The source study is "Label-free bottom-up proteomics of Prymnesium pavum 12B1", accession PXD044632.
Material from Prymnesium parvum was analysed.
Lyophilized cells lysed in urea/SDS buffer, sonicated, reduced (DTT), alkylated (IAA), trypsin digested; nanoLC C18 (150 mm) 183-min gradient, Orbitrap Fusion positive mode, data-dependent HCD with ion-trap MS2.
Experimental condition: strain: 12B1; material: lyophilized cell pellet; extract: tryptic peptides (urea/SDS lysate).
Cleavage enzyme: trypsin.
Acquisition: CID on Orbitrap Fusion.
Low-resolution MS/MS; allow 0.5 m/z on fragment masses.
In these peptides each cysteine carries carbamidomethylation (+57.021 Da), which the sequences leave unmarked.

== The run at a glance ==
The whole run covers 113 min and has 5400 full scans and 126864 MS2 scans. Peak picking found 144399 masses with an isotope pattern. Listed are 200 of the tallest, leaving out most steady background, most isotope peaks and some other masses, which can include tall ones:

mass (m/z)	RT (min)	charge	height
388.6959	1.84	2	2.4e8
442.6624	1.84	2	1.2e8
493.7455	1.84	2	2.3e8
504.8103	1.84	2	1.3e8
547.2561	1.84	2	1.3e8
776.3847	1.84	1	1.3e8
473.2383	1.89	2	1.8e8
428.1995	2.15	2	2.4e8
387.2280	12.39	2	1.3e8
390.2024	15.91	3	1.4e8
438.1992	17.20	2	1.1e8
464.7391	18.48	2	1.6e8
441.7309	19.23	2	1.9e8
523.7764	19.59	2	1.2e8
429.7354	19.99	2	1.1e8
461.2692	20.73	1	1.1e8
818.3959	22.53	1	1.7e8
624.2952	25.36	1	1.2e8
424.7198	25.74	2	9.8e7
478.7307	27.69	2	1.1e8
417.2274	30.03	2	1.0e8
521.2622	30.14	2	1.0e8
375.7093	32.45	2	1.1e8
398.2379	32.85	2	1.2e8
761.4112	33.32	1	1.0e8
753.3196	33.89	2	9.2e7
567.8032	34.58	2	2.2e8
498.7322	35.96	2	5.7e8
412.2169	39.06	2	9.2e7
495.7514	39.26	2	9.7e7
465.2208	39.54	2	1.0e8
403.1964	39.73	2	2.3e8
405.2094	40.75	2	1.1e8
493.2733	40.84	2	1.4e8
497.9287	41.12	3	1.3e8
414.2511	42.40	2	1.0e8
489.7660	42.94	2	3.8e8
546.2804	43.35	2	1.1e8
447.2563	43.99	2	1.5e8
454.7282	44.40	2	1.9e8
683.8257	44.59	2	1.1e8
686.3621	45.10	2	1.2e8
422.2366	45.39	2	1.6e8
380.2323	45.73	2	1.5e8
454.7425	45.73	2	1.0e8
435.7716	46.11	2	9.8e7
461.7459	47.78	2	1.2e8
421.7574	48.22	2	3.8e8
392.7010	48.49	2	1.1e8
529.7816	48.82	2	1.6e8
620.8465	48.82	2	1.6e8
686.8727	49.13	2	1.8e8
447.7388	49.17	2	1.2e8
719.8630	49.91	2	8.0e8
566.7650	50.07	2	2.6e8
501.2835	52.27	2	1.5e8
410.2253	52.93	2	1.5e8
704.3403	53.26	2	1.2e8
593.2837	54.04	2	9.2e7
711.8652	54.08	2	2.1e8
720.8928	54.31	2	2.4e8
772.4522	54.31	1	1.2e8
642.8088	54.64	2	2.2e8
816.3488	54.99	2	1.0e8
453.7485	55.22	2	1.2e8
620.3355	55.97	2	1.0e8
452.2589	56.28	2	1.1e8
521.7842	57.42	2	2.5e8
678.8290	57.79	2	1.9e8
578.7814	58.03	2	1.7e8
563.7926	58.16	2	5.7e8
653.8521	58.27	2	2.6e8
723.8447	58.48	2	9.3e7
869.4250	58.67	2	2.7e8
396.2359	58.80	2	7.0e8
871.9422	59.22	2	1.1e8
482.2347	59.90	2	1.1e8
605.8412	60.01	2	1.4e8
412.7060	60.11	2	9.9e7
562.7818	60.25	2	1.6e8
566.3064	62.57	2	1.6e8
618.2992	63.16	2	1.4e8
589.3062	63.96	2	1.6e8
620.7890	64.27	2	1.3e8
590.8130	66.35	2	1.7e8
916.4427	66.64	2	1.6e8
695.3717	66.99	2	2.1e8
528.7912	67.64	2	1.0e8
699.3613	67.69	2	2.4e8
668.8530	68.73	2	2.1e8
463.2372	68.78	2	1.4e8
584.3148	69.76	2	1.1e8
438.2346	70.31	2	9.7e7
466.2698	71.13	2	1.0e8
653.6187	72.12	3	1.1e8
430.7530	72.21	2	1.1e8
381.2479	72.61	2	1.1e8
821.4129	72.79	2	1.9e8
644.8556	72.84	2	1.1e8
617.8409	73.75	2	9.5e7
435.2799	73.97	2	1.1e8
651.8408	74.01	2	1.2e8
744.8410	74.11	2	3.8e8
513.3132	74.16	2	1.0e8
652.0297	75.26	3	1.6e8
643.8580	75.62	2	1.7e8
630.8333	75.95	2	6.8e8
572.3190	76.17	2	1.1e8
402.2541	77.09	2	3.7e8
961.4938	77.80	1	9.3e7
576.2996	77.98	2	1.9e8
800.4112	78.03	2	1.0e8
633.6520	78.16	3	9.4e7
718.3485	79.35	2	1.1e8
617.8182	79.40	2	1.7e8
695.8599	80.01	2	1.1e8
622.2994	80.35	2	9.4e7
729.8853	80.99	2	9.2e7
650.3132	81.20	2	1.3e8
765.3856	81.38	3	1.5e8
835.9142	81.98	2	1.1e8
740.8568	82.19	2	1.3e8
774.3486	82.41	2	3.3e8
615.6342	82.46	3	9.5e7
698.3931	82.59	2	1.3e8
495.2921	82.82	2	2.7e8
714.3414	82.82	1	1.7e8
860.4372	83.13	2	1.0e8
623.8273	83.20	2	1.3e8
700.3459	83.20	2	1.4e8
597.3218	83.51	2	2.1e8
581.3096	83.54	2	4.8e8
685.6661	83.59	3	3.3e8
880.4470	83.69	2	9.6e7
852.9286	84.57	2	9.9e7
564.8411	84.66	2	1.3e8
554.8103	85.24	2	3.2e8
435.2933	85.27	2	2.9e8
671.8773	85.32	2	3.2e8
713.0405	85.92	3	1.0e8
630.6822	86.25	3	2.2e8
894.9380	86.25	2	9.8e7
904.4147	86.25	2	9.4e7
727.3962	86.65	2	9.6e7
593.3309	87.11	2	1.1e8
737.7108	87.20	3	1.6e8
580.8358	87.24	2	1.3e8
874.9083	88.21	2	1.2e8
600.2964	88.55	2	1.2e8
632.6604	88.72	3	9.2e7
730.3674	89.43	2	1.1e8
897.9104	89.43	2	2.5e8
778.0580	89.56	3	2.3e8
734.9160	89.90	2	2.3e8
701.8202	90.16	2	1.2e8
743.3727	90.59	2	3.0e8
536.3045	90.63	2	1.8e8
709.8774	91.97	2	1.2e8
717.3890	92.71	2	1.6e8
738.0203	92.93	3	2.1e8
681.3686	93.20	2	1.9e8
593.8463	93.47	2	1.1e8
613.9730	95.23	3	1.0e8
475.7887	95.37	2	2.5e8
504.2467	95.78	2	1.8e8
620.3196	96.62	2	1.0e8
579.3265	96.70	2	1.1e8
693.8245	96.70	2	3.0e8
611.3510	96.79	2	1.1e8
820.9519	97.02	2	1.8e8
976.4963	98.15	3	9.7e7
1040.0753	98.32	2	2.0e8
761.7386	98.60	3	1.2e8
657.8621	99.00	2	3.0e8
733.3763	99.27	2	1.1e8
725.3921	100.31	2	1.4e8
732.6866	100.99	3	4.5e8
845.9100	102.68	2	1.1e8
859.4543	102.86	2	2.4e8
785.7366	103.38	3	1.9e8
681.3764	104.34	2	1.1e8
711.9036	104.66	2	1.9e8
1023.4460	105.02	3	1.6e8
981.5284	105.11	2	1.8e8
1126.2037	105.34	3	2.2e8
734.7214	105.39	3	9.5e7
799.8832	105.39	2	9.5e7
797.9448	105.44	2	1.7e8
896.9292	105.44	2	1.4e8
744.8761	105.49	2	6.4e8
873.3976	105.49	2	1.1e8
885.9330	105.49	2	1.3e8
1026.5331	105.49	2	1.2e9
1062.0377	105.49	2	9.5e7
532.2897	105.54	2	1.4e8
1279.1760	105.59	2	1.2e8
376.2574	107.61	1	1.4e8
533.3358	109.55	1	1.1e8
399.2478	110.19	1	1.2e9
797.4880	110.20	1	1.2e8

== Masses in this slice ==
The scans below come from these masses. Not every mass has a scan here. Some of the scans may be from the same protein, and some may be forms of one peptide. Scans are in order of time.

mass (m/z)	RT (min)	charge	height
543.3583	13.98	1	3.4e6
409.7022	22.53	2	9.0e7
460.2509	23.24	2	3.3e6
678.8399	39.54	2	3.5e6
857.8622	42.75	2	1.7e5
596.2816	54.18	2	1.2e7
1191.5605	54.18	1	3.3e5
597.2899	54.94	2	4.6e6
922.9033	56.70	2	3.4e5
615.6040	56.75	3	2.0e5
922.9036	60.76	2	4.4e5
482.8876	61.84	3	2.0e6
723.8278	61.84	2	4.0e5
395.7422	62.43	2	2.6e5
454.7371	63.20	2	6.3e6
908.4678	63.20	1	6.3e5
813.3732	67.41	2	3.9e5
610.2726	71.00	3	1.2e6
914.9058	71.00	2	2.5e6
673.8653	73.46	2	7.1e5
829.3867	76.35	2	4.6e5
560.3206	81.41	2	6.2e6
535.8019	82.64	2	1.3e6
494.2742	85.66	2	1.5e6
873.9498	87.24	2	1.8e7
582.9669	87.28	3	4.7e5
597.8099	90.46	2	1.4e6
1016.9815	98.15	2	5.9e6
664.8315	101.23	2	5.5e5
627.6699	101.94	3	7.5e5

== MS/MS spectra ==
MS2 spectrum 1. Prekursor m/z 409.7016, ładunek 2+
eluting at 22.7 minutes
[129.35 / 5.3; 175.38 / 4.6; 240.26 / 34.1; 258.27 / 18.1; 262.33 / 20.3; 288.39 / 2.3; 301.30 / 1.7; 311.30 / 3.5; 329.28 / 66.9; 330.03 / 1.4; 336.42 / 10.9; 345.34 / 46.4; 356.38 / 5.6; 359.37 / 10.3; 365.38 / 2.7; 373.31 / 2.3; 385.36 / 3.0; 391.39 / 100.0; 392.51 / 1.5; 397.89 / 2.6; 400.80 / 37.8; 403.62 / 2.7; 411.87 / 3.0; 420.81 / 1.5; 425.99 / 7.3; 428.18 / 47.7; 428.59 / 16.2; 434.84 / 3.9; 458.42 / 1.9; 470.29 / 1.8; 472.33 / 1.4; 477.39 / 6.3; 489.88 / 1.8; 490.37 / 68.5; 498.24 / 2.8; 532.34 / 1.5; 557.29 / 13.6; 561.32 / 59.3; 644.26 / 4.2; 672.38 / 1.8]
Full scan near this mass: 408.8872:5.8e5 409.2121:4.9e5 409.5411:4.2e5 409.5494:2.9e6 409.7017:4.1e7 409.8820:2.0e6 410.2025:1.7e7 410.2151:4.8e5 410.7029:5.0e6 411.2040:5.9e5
Peak annotations: none made
Possible sequences: unidentified

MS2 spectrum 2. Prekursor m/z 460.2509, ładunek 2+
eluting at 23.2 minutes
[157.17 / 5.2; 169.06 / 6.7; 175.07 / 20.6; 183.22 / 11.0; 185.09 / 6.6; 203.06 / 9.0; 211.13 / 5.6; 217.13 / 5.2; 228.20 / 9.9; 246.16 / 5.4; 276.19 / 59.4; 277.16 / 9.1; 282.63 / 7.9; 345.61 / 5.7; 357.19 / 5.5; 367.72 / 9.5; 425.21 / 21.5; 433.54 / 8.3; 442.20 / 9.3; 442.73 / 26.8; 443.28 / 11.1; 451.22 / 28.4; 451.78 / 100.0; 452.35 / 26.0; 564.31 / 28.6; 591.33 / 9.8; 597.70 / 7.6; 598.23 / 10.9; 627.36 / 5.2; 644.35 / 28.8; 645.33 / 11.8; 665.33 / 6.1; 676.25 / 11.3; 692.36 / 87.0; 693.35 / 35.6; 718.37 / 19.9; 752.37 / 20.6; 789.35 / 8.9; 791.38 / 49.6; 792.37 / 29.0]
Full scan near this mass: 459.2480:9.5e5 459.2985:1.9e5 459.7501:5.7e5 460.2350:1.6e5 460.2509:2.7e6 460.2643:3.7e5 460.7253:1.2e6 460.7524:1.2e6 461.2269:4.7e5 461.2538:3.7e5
Peak annotations: 692.36 (y5), 276.19 (y2), 791.38 (y6), 693.35 (y5 isotope), 792.37 (y6 isotope), 644.35 (b5), 451.22 (parent-H2O^2), 175.07 (y1), 645.33 (b5 isotope), 228.20 (b2), 591.33 (y4), 211.13 (b2-NH3), 157.17 (y1-H2O), 627.36 (b5-NH3)
Possible sequences: {"KVTWETR": "secure"}

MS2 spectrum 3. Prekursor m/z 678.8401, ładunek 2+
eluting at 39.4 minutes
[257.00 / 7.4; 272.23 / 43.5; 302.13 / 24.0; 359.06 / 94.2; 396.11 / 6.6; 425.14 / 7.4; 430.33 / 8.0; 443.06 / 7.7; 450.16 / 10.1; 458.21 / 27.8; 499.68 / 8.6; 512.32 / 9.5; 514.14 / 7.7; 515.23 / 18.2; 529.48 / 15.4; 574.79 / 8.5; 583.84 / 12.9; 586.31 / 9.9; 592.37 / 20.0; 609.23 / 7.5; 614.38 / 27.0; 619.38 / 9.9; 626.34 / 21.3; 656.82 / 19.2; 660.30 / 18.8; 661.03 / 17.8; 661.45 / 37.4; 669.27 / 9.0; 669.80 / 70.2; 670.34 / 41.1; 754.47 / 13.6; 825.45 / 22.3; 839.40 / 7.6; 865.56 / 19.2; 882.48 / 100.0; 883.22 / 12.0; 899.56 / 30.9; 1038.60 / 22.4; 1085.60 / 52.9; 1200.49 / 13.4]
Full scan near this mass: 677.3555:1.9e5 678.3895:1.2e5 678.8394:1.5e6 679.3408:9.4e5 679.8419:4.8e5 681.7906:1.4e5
Peak annotations: 882.48 (y8-NH3), 359.06 (b3), 669.80 (parent-H2O^2), 1085.60 (b10), 272.23 (y2), 899.56 (y8), 458.21 (b4), 302.13 (b2), 1038.60 (y10-NH3), 825.45 (y7-NH3), 626.34 (y5-NH3), 592.37 (y11^2), 515.23 (b5), 529.48 (y4), 754.47 (y6-NH3), 586.31 (b6), 512.32 (y4-NH3), 430.33 (a4)
Possible sequences: {"(ac)-MQGVGAQNTRPR": "secure"}

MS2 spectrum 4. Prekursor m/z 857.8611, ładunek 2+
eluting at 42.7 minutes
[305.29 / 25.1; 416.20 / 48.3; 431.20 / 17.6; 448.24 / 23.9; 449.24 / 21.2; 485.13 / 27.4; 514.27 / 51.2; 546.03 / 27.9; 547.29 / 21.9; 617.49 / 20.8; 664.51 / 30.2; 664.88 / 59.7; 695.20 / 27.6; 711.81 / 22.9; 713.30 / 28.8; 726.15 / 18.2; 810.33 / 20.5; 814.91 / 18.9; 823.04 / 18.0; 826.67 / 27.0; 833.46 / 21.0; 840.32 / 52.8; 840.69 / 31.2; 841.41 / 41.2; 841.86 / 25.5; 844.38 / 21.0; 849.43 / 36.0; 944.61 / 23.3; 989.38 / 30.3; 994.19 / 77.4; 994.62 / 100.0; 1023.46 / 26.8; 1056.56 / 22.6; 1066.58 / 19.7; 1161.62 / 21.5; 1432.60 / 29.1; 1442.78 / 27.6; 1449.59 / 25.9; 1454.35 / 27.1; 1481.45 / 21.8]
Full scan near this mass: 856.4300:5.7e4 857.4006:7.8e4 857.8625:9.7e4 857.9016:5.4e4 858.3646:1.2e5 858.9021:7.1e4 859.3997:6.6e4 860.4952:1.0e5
Peak annotations: 989.38 (y10), 546.03 (y6), 617.49 (y7), 726.15 (b6), 823.04 (b7-H2O)
Possible sequences: {"SM(ox)FESQDQEAADAAAK": "probable"}

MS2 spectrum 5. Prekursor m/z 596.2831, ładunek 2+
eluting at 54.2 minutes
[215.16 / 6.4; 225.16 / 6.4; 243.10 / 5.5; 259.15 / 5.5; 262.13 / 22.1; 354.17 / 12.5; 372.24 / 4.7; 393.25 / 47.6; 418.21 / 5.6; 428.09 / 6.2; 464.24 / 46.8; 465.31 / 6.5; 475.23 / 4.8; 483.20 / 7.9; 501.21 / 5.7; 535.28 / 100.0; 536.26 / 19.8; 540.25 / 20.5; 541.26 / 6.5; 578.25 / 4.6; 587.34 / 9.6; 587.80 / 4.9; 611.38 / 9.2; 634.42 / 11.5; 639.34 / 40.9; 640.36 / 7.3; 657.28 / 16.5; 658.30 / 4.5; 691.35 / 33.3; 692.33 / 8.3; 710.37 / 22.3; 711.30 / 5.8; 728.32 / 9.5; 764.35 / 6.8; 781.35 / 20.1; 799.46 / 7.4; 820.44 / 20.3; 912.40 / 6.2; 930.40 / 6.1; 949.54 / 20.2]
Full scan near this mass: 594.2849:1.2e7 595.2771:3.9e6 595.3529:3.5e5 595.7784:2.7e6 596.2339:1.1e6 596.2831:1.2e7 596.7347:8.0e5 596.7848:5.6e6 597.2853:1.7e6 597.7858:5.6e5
Peak annotations: 535.28 (y5), 393.25 (y3), 464.24 (y4), 639.34 (b6-H2O), 691.35 (y7), 710.37 (b7-H2O), 262.13 (y2), 540.25 (b5-H2O), 820.44 (y8), 949.54 (y9), 781.35 (b8-H2O), 536.26 (y5 isotope), 657.28 (b6), 354.17 (b3-H2O), 634.42 (y6), 587.34 (parent-H2O^2), 728.32 (b7), 692.33 (y7 isotope), 483.20 (b4-H2O), 799.46 (b8), 640.36 (b6-H2O isotope), 465.31 (y4 isotope), 215.16 (a2), 225.16 (b2-H2O), 912.40 (b9-H2O), 930.40 (b9), 711.30 (b7-H2O isotope), 501.21 (b4), 243.10 (b2), 259.15 (y5-H2O^2), 475.23 (y9^2), 372.24 (b3), 658.30 (b6 isotope)
Possible sequences: {"ELEEGVAAMSR": "secure"}

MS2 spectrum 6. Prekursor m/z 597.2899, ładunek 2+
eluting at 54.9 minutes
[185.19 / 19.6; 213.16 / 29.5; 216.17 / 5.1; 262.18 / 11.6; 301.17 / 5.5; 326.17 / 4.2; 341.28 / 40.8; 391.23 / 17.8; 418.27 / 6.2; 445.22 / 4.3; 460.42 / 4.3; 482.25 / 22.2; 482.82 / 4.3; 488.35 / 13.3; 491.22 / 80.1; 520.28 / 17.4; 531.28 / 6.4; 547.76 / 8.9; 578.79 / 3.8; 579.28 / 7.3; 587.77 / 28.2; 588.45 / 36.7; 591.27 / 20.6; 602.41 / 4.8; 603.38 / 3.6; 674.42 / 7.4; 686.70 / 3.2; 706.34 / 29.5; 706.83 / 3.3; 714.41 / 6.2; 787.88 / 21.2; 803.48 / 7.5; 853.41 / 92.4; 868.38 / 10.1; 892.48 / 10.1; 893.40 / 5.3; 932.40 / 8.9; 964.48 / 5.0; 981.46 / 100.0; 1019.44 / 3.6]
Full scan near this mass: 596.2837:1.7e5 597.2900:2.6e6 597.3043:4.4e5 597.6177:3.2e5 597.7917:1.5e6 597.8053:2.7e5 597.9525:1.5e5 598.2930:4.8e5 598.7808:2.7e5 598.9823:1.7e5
Peak annotations: 981.46 (y8), 853.41 (y7), 491.22 (y8^2), 341.28 (b3), 588.45 (parent-H2O^2), 706.34 (y6), 213.16 (b2), 482.25 (y8-H2O^2), 591.27 (y5), 185.19 (a2), 391.23 (y3), 520.28 (y4), 488.35 (b4), 262.18 (y2), 547.76 (y9^2), 932.40 (b8), 803.48 (b7), 674.42 (b6), 418.27 (y7-H2O^2), 964.48 (y8-NH3), 460.42 (a4), 1019.44 (b9), 603.38 (b5)
Possible sequences: {"VIQFDAEESR": "secure"}

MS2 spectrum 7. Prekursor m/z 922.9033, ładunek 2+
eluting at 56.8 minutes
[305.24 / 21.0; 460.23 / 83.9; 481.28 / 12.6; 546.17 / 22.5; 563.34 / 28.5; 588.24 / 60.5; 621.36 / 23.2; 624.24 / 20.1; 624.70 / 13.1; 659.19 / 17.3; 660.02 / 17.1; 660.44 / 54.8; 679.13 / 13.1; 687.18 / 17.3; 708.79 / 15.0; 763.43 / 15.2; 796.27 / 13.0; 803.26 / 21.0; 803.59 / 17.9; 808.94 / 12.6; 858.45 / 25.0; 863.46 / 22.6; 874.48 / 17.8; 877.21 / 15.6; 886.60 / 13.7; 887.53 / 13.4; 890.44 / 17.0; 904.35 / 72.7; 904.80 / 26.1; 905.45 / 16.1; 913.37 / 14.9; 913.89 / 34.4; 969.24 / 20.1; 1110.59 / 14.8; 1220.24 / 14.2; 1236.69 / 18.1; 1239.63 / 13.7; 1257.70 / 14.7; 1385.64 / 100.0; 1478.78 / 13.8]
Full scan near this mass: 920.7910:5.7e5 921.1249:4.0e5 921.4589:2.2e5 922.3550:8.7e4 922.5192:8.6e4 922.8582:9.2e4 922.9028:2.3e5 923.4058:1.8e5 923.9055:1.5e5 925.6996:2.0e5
Peak annotations: 1385.64 (b14), 460.23 (y4), 588.24 (y6), 660.44 (y14-H2O^2), 913.89 (parent-H2O^2), 803.26 (y9), 1236.69 (y13), 874.48 (y10), 659.19 (y7), 1257.70 (b12), 1239.63 (b12-H2O)
Possible sequences: {"CIM(ox)STYQAASGAGAPGMR": "probable"}

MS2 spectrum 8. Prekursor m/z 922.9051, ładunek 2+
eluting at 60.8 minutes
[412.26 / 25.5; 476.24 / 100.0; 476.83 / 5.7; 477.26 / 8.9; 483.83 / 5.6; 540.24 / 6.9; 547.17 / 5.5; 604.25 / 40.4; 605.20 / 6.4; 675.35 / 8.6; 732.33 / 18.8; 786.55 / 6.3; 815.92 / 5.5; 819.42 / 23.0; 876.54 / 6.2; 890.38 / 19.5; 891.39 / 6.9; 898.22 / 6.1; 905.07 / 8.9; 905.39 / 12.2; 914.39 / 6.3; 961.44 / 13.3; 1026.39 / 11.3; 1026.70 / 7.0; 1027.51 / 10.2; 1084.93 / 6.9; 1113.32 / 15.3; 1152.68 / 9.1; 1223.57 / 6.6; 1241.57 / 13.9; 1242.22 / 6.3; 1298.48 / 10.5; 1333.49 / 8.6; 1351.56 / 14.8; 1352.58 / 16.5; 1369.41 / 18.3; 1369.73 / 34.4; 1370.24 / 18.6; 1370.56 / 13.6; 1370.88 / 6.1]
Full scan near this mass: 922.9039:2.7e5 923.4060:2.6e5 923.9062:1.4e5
Peak annotations: 476.24 (y4), 604.25 (y6), 1369.73 (b14), 819.42 (y9), 890.38 (y10), 732.33 (y8), 1352.58 (b14-NH3), 1113.32 (b10), 1351.56 (b14-H2O), 1241.57 (b12), 961.44 (y11), 1026.39 (b9), 1298.48 (b13), 675.35 (y7), 891.39 (y10 isotope), 1223.57 (b12-H2O), 605.20 (y6 isotope), 786.55 (y16^2), 547.17 (y5)
Possible sequences: {"CIMSTYQAASGAGAPGM(ox)R": "secure"}

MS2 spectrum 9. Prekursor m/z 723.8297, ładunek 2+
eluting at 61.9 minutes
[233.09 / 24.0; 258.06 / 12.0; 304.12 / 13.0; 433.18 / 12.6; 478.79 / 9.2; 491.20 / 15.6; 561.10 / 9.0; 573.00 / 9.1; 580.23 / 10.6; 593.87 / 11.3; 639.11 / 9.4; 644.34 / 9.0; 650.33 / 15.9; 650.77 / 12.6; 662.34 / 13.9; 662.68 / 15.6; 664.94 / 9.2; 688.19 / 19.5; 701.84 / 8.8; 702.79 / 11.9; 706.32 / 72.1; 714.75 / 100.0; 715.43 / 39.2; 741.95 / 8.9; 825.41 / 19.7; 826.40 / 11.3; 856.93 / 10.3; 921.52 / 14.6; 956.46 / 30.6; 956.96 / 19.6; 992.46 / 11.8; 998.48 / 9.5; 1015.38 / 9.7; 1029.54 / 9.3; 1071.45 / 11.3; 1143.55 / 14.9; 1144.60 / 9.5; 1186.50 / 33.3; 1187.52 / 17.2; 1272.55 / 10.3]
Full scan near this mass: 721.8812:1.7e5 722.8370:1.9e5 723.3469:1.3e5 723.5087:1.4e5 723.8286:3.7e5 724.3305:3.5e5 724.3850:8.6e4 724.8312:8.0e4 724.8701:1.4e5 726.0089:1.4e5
Peak annotations: 714.75 (parent-H2O^2), 1186.50 (y9), 956.46 (y7), 233.09 (a2), 825.41 (y6), 1187.52 (y9 isotope), 650.33 (y10^2), 491.20 (b4), 1143.55 (b9), 662.34 (y5), 304.12 (y2), 433.18 (y3), 1071.45 (y8), 826.40 (y6 isotope), 593.87 (y9^2), 1272.55 (b10), 1144.60 (b9 isotope), 478.79 (y7^2), 644.34 (y5-H2O)
Possible sequences: {"FLDDMYTKEER": "secure"}

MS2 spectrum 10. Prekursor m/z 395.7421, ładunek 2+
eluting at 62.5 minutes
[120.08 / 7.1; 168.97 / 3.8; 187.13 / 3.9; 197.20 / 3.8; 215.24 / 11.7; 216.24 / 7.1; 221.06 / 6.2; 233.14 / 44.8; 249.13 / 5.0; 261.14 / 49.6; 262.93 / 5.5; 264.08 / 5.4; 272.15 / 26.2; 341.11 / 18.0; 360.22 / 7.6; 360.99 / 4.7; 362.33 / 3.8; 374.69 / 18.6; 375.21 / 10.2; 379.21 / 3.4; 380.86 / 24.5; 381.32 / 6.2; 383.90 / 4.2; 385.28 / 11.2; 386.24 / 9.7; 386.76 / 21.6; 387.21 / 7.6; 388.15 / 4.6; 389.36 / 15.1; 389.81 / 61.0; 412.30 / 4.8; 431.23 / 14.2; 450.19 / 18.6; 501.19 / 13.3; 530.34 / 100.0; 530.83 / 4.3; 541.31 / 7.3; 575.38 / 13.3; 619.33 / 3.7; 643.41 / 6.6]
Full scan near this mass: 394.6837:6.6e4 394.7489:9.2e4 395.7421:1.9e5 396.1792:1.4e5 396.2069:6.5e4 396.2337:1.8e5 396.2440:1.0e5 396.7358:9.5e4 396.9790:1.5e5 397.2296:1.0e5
Peak annotations: none made
Possible sequences: unknown

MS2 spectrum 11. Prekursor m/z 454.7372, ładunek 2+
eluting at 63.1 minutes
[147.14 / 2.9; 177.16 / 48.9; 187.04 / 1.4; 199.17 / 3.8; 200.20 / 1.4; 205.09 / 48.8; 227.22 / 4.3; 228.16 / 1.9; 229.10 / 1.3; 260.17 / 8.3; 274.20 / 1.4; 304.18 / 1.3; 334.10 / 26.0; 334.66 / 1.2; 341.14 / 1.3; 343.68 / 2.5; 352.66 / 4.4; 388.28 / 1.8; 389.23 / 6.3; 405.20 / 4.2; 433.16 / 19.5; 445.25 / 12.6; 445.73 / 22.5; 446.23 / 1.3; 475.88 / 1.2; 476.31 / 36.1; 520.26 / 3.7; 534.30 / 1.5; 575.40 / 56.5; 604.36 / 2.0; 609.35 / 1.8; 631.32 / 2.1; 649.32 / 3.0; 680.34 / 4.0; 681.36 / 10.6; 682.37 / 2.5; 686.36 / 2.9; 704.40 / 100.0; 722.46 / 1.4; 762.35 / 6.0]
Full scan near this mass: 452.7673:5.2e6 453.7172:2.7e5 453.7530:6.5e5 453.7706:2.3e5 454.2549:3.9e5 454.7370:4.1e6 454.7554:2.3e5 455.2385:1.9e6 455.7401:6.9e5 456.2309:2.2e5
Peak annotations: 704.40 (y6), 575.40 (y5), 177.16 (a2), 205.09 (b2), 476.31 (y4), 334.10 (b3), 445.73 (parent-H2O^2), 433.16 (b4), 260.17 (y2), 389.23 (y3), 762.35 (b7), 352.66 (y6^2), 405.20 (a4), 520.26 (b5), 649.32 (b6), 686.36 (y6-H2O), 147.14 (y1), 343.68 (y6-H2O^2), 631.32 (b6-H2O)
Possible sequences: {"GFEVSELK": "secure"}

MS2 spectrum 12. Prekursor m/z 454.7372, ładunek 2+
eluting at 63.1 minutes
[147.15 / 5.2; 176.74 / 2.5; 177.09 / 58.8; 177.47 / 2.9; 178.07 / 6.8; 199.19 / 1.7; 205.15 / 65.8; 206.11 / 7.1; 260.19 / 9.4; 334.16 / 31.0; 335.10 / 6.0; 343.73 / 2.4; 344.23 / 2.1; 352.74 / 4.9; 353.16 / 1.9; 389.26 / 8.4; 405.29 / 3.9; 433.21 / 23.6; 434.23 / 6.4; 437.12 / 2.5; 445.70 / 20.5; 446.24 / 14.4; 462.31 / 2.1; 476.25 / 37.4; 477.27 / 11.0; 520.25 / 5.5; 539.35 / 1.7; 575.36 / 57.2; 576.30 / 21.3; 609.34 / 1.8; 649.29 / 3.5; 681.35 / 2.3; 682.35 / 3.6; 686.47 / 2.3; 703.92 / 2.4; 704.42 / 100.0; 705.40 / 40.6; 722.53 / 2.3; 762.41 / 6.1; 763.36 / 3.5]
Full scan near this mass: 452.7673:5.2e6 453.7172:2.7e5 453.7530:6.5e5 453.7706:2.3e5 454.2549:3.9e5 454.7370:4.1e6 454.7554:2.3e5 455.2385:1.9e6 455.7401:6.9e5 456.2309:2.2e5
Same precursor as scan 11 and at about the same time. The peaks in common include that scan's b7, y1, y2, y3, y4, y5, y6 and y6^2.
Peak annotations: 704.42 (y6), 205.15 (b2), 177.09 (a2), 575.36 (y5), 705.40 (y6 isotope), 476.25 (y4), 334.16 (b3), 433.21 (b4), 576.30 (y5 isotope), 445.70 (parent-H2O^2), 477.27 (y4 isotope), 260.19 (y2), 389.26 (y3), 434.23 (b4 isotope), 762.41 (b7), 520.25 (b5), 147.15 (y1), 352.74 (y6^2), 405.29 (a4), 763.36 (b7 isotope), 649.29 (b6), 686.47 (y6-H2O)
Possible sequences: {"GFEVSELK": "secure"}

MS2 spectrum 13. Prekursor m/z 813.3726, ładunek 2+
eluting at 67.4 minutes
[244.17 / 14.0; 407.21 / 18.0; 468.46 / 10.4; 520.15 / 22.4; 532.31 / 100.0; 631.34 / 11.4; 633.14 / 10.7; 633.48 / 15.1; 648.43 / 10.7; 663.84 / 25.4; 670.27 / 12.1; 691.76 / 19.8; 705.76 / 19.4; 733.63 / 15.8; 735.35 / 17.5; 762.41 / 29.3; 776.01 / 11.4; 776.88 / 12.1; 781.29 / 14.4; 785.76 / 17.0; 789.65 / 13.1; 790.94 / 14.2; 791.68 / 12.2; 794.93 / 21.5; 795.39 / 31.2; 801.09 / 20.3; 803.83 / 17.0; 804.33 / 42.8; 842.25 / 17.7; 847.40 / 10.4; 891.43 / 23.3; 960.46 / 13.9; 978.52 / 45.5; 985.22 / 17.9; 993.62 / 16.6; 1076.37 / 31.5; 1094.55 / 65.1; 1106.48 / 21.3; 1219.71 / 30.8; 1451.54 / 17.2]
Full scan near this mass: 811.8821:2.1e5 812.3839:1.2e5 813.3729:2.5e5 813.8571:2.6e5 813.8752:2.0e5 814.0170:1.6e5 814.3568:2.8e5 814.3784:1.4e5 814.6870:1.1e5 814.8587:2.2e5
Peak annotations: 532.31 (y4), 1094.55 (b9), 978.52 (y8), 804.33 (parent-H2O^2), 1219.71 (y10), 762.41 (y6), 891.43 (y7), 520.15 (b4), 1106.48 (y9), 691.76 (y11^2), 407.21 (b3), 735.35 (b6), 1451.54 (b12), 633.48 (y5), 244.17 (b2), 960.46 (y8-H2O), 631.34 (b5-NH3), 648.43 (b5), 847.40 (b7-NH3)
Possible sequences: {"DQYLQSEETPLM(ox)R": "secure"}

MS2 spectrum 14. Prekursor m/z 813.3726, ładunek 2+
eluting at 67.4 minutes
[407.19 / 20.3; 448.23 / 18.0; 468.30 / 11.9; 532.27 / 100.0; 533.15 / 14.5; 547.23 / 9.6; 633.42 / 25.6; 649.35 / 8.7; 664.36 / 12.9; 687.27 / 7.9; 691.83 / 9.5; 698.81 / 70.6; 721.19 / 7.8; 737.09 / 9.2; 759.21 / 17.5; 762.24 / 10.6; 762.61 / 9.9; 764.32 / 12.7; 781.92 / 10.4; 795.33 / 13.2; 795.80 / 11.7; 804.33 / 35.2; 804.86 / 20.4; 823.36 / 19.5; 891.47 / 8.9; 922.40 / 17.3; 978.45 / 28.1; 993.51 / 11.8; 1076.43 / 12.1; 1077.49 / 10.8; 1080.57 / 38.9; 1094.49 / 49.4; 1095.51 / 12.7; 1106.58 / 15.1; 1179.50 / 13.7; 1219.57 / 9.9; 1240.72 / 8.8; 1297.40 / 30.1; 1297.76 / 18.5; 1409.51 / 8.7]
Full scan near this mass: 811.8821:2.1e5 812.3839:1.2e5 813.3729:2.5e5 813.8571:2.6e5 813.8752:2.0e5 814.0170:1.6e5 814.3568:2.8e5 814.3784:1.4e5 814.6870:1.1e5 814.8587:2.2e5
The same precursor as scan 13 and at about the same time. Recurring here: that scan's b9, y4, y5, y7, y8, y9, y10 and y11^2.
Peak annotations: 532.27 (y4), 1094.49 (b9), 804.33 (parent-H2O^2), 978.45 (y8), 633.42 (y5), 407.19 (b3), 1106.58 (y9), 533.15 (y4 isotope), 1095.51 (b9 isotope), 1076.43 (b9-H2O), 993.51 (b8), 1219.57 (y10), 691.83 (y11^2), 891.47 (y7)
Possible sequences: {"DQYLQSEETPLM(ox)R": "secure"}

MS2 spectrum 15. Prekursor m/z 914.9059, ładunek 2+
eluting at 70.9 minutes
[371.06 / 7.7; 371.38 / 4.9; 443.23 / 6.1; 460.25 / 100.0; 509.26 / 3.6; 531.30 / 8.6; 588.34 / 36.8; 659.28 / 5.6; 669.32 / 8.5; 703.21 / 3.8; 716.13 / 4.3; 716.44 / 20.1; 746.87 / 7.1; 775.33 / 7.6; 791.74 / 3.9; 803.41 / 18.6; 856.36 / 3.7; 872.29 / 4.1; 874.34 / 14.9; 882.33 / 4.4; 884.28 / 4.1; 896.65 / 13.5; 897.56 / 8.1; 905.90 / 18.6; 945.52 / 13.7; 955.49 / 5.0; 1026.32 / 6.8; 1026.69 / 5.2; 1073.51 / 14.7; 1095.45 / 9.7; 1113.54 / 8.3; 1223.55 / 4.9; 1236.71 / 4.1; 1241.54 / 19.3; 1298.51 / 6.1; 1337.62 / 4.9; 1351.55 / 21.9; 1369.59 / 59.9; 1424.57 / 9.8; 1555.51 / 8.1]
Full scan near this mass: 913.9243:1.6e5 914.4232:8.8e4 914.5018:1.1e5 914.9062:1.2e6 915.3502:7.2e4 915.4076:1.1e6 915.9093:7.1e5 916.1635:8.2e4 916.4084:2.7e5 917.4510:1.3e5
Relative to scan 7, this peptide measures about 15.99 Da lighter. Recurring here: that scan's y4, y6, y7, y9, y10 and y13. Moved by the same mass: that scan's b12 to 1241.54, b14 to 1369.59.
Peak annotations: 460.25 (y4), 1369.59 (b14), 588.34 (y6), 1351.55 (b14-H2O), 716.44 (y8), 1241.54 (b12), 905.90 (parent-H2O^2), 803.41 (y9), 874.34 (y10), 1073.51 (y12), 945.52 (y11), 1424.57 (y15), 1095.45 (b10-H2O), 531.30 (y5), 669.32 (y14^2), 1113.54 (b10), 1555.51 (y16), 1026.32 (b9), 443.23 (y4-NH3), 1298.51 (b13), 659.28 (y7), 955.49 (b8), 1337.62 (y14), 1223.55 (b12-H2O), 1236.71 (y13), 884.28 (b7)
Possible sequences: {"CIMSTYQAASGAGAPGMR": "secure"}

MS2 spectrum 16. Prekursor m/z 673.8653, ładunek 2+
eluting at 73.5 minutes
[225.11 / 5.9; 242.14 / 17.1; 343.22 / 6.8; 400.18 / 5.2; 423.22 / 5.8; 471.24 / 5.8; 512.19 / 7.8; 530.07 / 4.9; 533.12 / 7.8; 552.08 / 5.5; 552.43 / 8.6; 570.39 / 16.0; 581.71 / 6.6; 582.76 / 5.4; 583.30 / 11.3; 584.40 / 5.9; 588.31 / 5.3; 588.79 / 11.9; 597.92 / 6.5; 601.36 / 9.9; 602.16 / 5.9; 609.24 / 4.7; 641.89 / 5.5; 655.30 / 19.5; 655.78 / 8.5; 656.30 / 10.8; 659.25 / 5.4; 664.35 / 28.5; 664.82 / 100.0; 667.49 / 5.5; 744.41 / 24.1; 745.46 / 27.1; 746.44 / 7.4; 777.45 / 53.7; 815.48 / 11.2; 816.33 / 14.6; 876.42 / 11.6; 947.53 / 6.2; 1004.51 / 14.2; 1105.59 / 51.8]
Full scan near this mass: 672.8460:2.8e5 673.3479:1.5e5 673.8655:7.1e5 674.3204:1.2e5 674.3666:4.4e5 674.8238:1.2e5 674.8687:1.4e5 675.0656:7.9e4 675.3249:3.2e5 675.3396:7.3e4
Peak annotations: 664.82 (parent-H2O^2), 777.45 (y7), 1105.59 (y11), 242.14 (b2), 570.39 (b6), 1004.51 (y10), 876.42 (y8), 552.43 (b6-H2O), 343.22 (b3), 947.53 (y9), 225.11 (b2-NH3), 471.24 (b5), 423.22 (y3), 667.49 (b7), 400.18 (b4), 609.24 (y5)
Possible sequences: {"LQTGAVPASVFEK": "secure"}

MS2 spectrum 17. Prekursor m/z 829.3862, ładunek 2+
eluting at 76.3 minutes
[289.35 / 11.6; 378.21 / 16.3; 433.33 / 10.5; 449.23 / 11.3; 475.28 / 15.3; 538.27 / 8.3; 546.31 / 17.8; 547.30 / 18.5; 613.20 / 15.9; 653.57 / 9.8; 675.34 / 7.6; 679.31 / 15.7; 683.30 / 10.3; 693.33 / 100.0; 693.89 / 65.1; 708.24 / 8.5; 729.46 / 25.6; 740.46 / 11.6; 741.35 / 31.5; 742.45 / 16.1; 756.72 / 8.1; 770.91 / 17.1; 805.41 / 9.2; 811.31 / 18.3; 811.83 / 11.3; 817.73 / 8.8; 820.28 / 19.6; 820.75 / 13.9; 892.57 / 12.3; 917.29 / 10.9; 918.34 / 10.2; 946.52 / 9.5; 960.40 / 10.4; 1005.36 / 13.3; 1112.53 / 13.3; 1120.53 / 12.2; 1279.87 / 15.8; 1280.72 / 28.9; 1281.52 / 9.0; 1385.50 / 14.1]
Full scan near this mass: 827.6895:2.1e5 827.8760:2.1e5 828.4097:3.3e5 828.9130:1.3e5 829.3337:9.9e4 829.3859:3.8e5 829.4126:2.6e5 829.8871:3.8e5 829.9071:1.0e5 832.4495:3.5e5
Peak annotations: 693.33 (y12^2), 820.28 (parent-H2O^2), 546.31 (y4), 475.28 (y3), 1385.50 (y12), 1005.36 (y8), 1112.53 (b11), 892.57 (y7), 1120.53 (y9), 289.35 (y2), 449.23 (b5-H2O), 805.41 (y6), 538.27 (b6)
Possible sequences: {"SNAPPADISCVAWNR": "secure"}

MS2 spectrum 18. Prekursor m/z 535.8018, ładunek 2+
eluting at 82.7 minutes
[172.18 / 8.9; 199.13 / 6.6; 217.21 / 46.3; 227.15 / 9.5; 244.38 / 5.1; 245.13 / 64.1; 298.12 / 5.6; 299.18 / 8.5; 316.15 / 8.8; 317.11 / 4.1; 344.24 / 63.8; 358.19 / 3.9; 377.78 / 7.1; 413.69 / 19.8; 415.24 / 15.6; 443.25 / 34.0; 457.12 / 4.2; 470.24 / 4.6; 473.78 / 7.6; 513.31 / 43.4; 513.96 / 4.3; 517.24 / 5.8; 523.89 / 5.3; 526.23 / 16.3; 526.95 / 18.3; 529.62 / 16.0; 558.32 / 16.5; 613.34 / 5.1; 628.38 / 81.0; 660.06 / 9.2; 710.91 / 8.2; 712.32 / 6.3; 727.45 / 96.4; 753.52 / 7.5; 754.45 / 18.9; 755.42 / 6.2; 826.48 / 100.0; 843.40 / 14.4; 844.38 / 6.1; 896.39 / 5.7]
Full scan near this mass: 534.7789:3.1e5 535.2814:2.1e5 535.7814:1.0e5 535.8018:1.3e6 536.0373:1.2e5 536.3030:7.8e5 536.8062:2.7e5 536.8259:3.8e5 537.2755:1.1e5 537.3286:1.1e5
Peak annotations: 826.48 (y7), 727.45 (y6), 628.38 (y5), 245.13 (b2), 344.24 (b3), 217.21 (a2), 513.31 (y4), 443.25 (b4), 413.69 (y7^2), 526.95 (parent-H2O^2), 558.32 (b5), 415.24 (a4), 227.15 (b2-H2O), 316.15 (a3), 896.39 (b8), 470.24 (y8^2)
Possible sequences: {"MLVVDPLQR": "secure"}

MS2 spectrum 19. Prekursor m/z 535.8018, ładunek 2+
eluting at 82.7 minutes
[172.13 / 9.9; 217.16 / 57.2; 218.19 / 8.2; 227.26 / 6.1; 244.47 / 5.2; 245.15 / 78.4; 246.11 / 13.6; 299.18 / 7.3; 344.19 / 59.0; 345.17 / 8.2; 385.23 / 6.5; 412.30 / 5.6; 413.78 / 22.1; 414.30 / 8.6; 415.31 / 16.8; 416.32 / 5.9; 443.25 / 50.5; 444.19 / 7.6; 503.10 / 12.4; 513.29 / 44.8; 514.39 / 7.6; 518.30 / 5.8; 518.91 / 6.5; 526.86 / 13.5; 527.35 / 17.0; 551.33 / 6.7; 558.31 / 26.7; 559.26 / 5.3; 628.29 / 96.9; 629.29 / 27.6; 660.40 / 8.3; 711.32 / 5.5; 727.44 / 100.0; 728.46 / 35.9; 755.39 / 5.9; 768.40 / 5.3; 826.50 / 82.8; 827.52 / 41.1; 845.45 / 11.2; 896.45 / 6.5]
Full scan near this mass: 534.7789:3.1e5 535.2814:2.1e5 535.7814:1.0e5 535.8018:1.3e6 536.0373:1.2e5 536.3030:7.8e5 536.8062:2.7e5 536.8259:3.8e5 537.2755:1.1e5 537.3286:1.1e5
Same precursor as scan 18 and at about the same time. The peaks in common include that scan's b4, b5, b8, y4, y5, y6, y7 and y7^2.
Peak annotations: 727.44 (y6), 628.29 (y5), 826.50 (y7), 245.15 (b2), 344.19 (b3), 217.16 (a2), 443.25 (b4), 513.29 (y4), 827.52 (y7 isotope), 728.46 (y6 isotope), 629.29 (y5 isotope), 558.31 (b5), 413.78 (y7^2), 415.31 (a4), 526.86 (parent-H2O^2), 444.19 (b4 isotope), 514.39 (y4 isotope), 896.45 (b8), 227.26 (b2-H2O), 768.40 (b7), 559.26 (b5 isotope)
Possible sequences: {"MLVVDPLQR": "secure"}

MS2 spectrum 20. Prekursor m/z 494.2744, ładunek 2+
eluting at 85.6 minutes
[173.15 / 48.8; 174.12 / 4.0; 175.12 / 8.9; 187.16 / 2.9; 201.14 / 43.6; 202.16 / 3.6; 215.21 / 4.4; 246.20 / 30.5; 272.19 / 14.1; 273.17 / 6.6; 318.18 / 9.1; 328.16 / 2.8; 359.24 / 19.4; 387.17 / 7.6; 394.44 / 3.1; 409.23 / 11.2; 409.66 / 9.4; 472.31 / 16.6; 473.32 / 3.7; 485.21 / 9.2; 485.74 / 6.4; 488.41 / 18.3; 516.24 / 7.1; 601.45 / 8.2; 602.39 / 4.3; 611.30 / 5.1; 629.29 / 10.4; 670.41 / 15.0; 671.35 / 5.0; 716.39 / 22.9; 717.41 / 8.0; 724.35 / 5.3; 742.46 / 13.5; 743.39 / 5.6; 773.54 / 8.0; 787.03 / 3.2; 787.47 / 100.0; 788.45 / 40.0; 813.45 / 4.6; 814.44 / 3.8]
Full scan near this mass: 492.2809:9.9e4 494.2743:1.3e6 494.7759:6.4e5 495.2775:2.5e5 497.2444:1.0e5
Peak annotations: 787.47 (y7), 173.15 (a2), 201.14 (b2), 788.45 (y7 isotope), 246.20 (y2), 716.39 (y6), 359.24 (y3), 472.31 (y4), 272.19 (b3), 742.46 (b7), 629.29 (b6), 485.21 (parent-H2O^2), 175.12 (y1), 601.45 (y5), 717.41 (y6 isotope), 387.17 (b4), 516.24 (b5), 743.39 (b7 isotope), 724.35 (b7-H2O), 611.30 (b6-H2O), 813.45 (b8), 602.39 (y5 isotope), 473.32 (y4 isotope), 394.44 (y7^2)
Possible sequences: {"SLADELLAR": "secure"}

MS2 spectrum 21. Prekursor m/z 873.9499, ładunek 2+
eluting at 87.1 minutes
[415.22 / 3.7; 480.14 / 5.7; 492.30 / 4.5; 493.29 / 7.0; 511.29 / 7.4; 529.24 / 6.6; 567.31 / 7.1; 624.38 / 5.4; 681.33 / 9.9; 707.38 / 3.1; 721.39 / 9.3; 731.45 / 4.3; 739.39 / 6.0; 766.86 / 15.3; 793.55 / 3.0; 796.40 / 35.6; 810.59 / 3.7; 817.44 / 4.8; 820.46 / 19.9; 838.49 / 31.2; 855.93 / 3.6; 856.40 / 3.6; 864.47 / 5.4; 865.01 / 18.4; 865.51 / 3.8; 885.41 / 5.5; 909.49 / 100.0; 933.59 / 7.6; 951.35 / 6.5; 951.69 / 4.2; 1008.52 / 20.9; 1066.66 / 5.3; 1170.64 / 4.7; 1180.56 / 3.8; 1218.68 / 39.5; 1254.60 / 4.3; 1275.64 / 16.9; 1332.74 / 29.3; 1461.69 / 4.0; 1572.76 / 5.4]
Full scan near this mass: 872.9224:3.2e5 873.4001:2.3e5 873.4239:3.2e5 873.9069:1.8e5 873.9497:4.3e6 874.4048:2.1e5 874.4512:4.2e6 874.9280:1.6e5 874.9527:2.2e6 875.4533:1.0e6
Peak annotations: 909.49 (y8), 1218.68 (y11), 796.40 (y7), 838.49 (b9), 1332.74 (y13), 1008.52 (y9), 820.46 (b9-H2O), 865.01 (parent-H2O^2), 1275.64 (y12), 766.86 (y15^2), 681.33 (y6), 721.39 (b8-H2O), 933.59 (b10-H2O), 511.29 (b6-H2O), 567.31 (y5), 529.24 (b6), 739.39 (b8), 480.14 (y4), 1572.76 (b16), 1066.66 (b11), 817.44 (y16^2), 731.45 (y14^2), 951.69 (b10), 1461.69 (y14), 1180.56 (b12), 415.22 (b4)
Possible sequences: {"LTAEGGPLVIDNSSAFR": "secure"}

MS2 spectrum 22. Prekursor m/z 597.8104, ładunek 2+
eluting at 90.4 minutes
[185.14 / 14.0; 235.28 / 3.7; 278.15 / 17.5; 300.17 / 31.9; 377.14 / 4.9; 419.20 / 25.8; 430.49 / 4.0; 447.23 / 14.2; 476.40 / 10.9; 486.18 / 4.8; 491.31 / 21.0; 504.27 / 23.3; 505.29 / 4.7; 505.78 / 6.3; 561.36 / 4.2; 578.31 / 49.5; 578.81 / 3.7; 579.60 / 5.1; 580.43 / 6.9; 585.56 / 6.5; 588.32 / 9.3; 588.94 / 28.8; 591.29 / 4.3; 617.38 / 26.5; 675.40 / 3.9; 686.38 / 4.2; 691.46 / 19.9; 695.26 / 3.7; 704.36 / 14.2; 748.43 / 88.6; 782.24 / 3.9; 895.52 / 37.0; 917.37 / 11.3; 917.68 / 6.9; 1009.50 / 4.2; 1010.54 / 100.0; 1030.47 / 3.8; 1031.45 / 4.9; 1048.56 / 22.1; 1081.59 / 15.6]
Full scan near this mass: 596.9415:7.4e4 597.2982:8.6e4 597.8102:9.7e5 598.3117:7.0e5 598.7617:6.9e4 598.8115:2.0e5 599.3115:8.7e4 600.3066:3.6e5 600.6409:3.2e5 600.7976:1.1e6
Peak annotations: 1010.54 (y9), 748.43 (y7), 578.31 (y5), 895.52 (y8), 300.17 (b3), 588.94 (parent-H2O^2), 617.38 (b6), 419.20 (a4), 504.27 (b5), 1048.56 (b10), 491.31 (y4), 691.46 (y6), 278.15 (y2), 1081.59 (y10), 704.36 (b7), 447.23 (b4), 185.14 (b2), 917.37 (b9), 505.78 (y9^2), 1031.45 (b10-NH3), 377.14 (y3), 486.18 (b5-H2O), 505.29 (b5 isotope), 686.38 (b7-H2O), 561.36 (y5-NH3), 1030.47 (b10-H2O)
Possible sequences: {"IADFGLSNVMK": "secure"}

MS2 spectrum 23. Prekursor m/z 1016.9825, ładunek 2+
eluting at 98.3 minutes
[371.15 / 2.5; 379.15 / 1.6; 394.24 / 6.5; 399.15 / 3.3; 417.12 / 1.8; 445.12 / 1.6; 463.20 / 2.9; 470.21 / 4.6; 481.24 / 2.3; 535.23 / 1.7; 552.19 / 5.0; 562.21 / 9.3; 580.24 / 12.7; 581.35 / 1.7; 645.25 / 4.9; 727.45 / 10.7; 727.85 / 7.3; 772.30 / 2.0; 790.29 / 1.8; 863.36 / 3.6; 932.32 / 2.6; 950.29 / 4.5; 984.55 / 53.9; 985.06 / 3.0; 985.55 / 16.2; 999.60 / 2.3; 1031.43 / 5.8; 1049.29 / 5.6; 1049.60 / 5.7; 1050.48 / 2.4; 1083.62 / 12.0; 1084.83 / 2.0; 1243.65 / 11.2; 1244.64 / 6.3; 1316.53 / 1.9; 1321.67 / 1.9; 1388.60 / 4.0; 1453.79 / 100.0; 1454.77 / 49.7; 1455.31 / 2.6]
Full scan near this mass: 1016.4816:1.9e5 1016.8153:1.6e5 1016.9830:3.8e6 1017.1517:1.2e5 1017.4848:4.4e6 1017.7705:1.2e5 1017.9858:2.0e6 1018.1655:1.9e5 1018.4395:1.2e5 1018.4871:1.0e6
Peak annotations: 1453.79 (y13), 984.55 (y9), 1454.77 (y13 isotope), 580.24 (b5), 1083.62 (y10), 1243.65 (y11), 727.45 (y13^2), 562.21 (b5-H2O), 394.24 (b3), 1244.64 (y11 isotope), 1031.43 (b9-H2O), 1049.60 (b9), 552.19 (a5), 645.25 (y6), 950.29 (b8), 1388.60 (b12), 463.20 (b4-H2O), 932.32 (b8-H2O), 1050.48 (b9 isotope), 481.24 (b4), 772.30 (b7-H2O), 581.35 (b5 isotope)
Possible sequences: {"YDDSVPLCVPEINADVAR": "probable"}

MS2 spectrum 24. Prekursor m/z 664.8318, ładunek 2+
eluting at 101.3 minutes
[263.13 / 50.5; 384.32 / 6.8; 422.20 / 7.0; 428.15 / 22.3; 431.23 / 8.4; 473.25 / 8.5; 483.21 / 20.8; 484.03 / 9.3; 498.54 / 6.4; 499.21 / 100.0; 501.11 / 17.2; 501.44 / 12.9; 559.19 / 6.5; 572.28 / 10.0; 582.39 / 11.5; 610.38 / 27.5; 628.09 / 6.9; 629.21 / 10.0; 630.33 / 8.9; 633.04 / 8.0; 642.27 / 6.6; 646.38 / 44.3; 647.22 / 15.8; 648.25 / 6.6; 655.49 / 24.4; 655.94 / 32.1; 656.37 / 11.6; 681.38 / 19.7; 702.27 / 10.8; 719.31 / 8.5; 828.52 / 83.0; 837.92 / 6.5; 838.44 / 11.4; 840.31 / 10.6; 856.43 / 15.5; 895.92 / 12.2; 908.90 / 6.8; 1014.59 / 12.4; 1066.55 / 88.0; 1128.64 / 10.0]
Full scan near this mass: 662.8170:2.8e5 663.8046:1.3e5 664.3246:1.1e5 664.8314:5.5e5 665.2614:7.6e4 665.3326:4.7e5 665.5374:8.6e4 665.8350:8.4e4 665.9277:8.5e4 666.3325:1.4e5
Peak annotations: 1066.55 (b10), 828.52 (y7), 263.13 (y2), 655.94 (parent-H2O^2), 610.38 (y5), 483.21 (b5-H2O), 681.38 (y6), 856.43 (b8), 501.44 (b5), 1014.59 (y9), 582.39 (b11^2), 838.44 (b8-H2O), 702.27 (b7-NH3), 1128.64 (y10), 484.03 (b5-H2O isotope), 719.31 (b7), 473.25 (y4 or a5), 384.32 (b4-H2O)
Possible sequences: {"AENSVFAHPLPF": "secure"}

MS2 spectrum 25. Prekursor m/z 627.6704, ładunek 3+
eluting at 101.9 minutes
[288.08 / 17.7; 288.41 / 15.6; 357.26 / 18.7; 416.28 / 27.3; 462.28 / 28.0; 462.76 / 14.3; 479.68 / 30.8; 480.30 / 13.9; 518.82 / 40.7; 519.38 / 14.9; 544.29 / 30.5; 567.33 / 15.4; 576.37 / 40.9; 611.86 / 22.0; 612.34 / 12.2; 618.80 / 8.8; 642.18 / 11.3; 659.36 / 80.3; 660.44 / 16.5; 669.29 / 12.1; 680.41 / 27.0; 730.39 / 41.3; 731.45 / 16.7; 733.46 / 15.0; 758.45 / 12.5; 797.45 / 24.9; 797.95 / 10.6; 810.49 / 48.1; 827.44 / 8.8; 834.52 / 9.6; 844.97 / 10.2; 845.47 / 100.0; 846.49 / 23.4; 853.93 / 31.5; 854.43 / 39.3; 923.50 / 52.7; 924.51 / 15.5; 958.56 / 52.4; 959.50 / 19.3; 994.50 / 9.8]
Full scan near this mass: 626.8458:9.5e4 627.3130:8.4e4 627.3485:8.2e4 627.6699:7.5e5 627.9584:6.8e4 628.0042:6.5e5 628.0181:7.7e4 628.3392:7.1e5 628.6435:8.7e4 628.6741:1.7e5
Peak annotations: 845.47 (y7), 659.36 (y5), 923.50 (b8), 958.56 (y8), 810.49 (b7), 730.39 (y6), 576.37 (b10^2), 518.82 (b9^2), 854.43 (b15^2), 479.68 (y8^2), 544.29 (y4), 462.28 (b8^2), 416.28 (y3), 680.41 (b6-NH3), 797.45 (b14^2), 846.49 (y7 isotope), 611.86 (b11^2), 959.50 (y8 isotope), 357.26 (b3), 288.08 (y2), 731.45 (y6 isotope), 660.44 (y5 isotope), 924.51 (b8 isotope), 567.33 (b10-H2O^2), 733.46 (b13^2), 669.29 (b12^2 or a6), 844.97 (b15-H2O^2), 827.44 (y7-H2O or y14^2)
Possible sequences: {"DLKPENLLLDADQQLR": "secure"}

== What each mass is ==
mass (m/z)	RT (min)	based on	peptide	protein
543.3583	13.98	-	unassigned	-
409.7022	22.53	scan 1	unassigned	-
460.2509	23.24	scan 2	KVTWETR	aspartate-semialdehyde dehydrogenase (A0AB34JIF0)
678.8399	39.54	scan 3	(ac)-MQGVGAQNTRPR	Sec16 Sec23-binding domain-containing protein (A0AB34K0E0)
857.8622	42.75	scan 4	SM(ox)FESQDQEAADAAAK	H(+)-exporting diphosphatase (A0AB34IG66)
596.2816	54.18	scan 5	ELEEGVAAMSR	aspartate-semialdehyde dehydrogenase (A0AB34JIF0)
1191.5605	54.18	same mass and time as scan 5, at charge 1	ELEEGVAAMSR	aspartate-semialdehyde dehydrogenase (A0AB34JIF0)
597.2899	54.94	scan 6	VIQFDAEESR	ABM domain-containing protein (A0AB34IFF6)
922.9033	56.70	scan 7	CIM(ox)STYQAASGAGAPGMR	aspartate-semialdehyde dehydrogenase (A0AB34JIF0)
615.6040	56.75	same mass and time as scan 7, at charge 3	CIM(ox)STYQAASGAGAPGMR	aspartate-semialdehyde dehydrogenase (A0AB34JIF0)
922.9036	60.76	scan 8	CIMSTYQAASGAGAPGM(ox)R	aspartate-semialdehyde dehydrogenase (A0AB34JIF0)
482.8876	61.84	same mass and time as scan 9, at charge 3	FLDDMYTKEER	aspartate-semialdehyde dehydrogenase (A0AB34JIF0)
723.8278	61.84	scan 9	FLDDMYTKEER	aspartate-semialdehyde dehydrogenase (A0AB34JIF0)
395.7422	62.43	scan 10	unassigned	-
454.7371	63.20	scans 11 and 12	GFEVSELK	aspartate-semialdehyde dehydrogenase (A0AB34JIF0)
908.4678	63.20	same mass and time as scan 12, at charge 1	GFEVSELK	aspartate-semialdehyde dehydrogenase (A0AB34JIF0)
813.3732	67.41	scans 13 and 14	DQYLQSEETPLM(ox)R	Sec16 Sec23-binding domain-containing protein (A0AB34K0E0)
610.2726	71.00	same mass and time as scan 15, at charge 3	CIMSTYQAASGAGAPGMR	aspartate-semialdehyde dehydrogenase (A0AB34JIF0)
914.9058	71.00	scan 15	CIMSTYQAASGAGAPGMR	aspartate-semialdehyde dehydrogenase (A0AB34JIF0)
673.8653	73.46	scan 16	LQTGAVPASVFEK	Sec16 Sec23-binding domain-containing protein (A0AB34K0E0)
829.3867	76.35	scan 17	SNAPPADISCVAWNR	Sec16 Sec23-binding domain-containing protein (A0AB34K0E0)
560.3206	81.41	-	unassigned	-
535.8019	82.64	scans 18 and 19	MLVVDPLQR	non-specific serine/threonine protein kinase (A0AB34JTI7)
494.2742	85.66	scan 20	SLADELLAR	Uncharacterized protein (A0AB34K4A1)
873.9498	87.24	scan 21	LTAEGGPLVIDNSSAFR	aspartate-semialdehyde dehydrogenase (A0AB34JIF0)
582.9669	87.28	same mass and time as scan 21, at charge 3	LTAEGGPLVIDNSSAFR	aspartate-semialdehyde dehydrogenase (A0AB34JIF0)
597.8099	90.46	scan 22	IADFGLSNVMK	non-specific serine/threonine protein kinase (A0AB34JTI7)
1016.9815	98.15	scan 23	YDDSVPLCVPEINADVAR	aspartate-semialdehyde dehydrogenase (A0AB34JIF0)
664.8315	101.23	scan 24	AENSVFAHPLPF	aspartate-semialdehyde dehydrogenase (A0AB34JIF0)
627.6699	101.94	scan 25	DLKPENLLLDADQQLR	non-specific serine/threonine protein kinase (A0AB34JTI7)

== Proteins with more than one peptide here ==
- Scans 2, 5, 7, 8, 9, 11, 12, 15, 21, 23 and 24: 8 peptides of aspartate-semialdehyde dehydrogenase (AB1Y20_021501, A0AB34JIF0). These scans cover residues 82-89, 140-174, 207-235, 239-250 and 259-276 of its 390 residues.
- Scans 3, 13, 14, 16 and 17: 4 peptides of Sec16 Sec23-binding domain-containing protein (AB1Y20_015394, A0AB34K0E0). These scans cover residues 1-12, 178-192, 604-616 and 988-1000 of its 1052 residues.
- Scans 18, 19, 22 and 25: 3 peptides of non-specific serine/threonine protein kinase (AB1Y20_019265, A0AB34JTI7). These scans cover residues 134-160 and 243-251 of its 500 residues.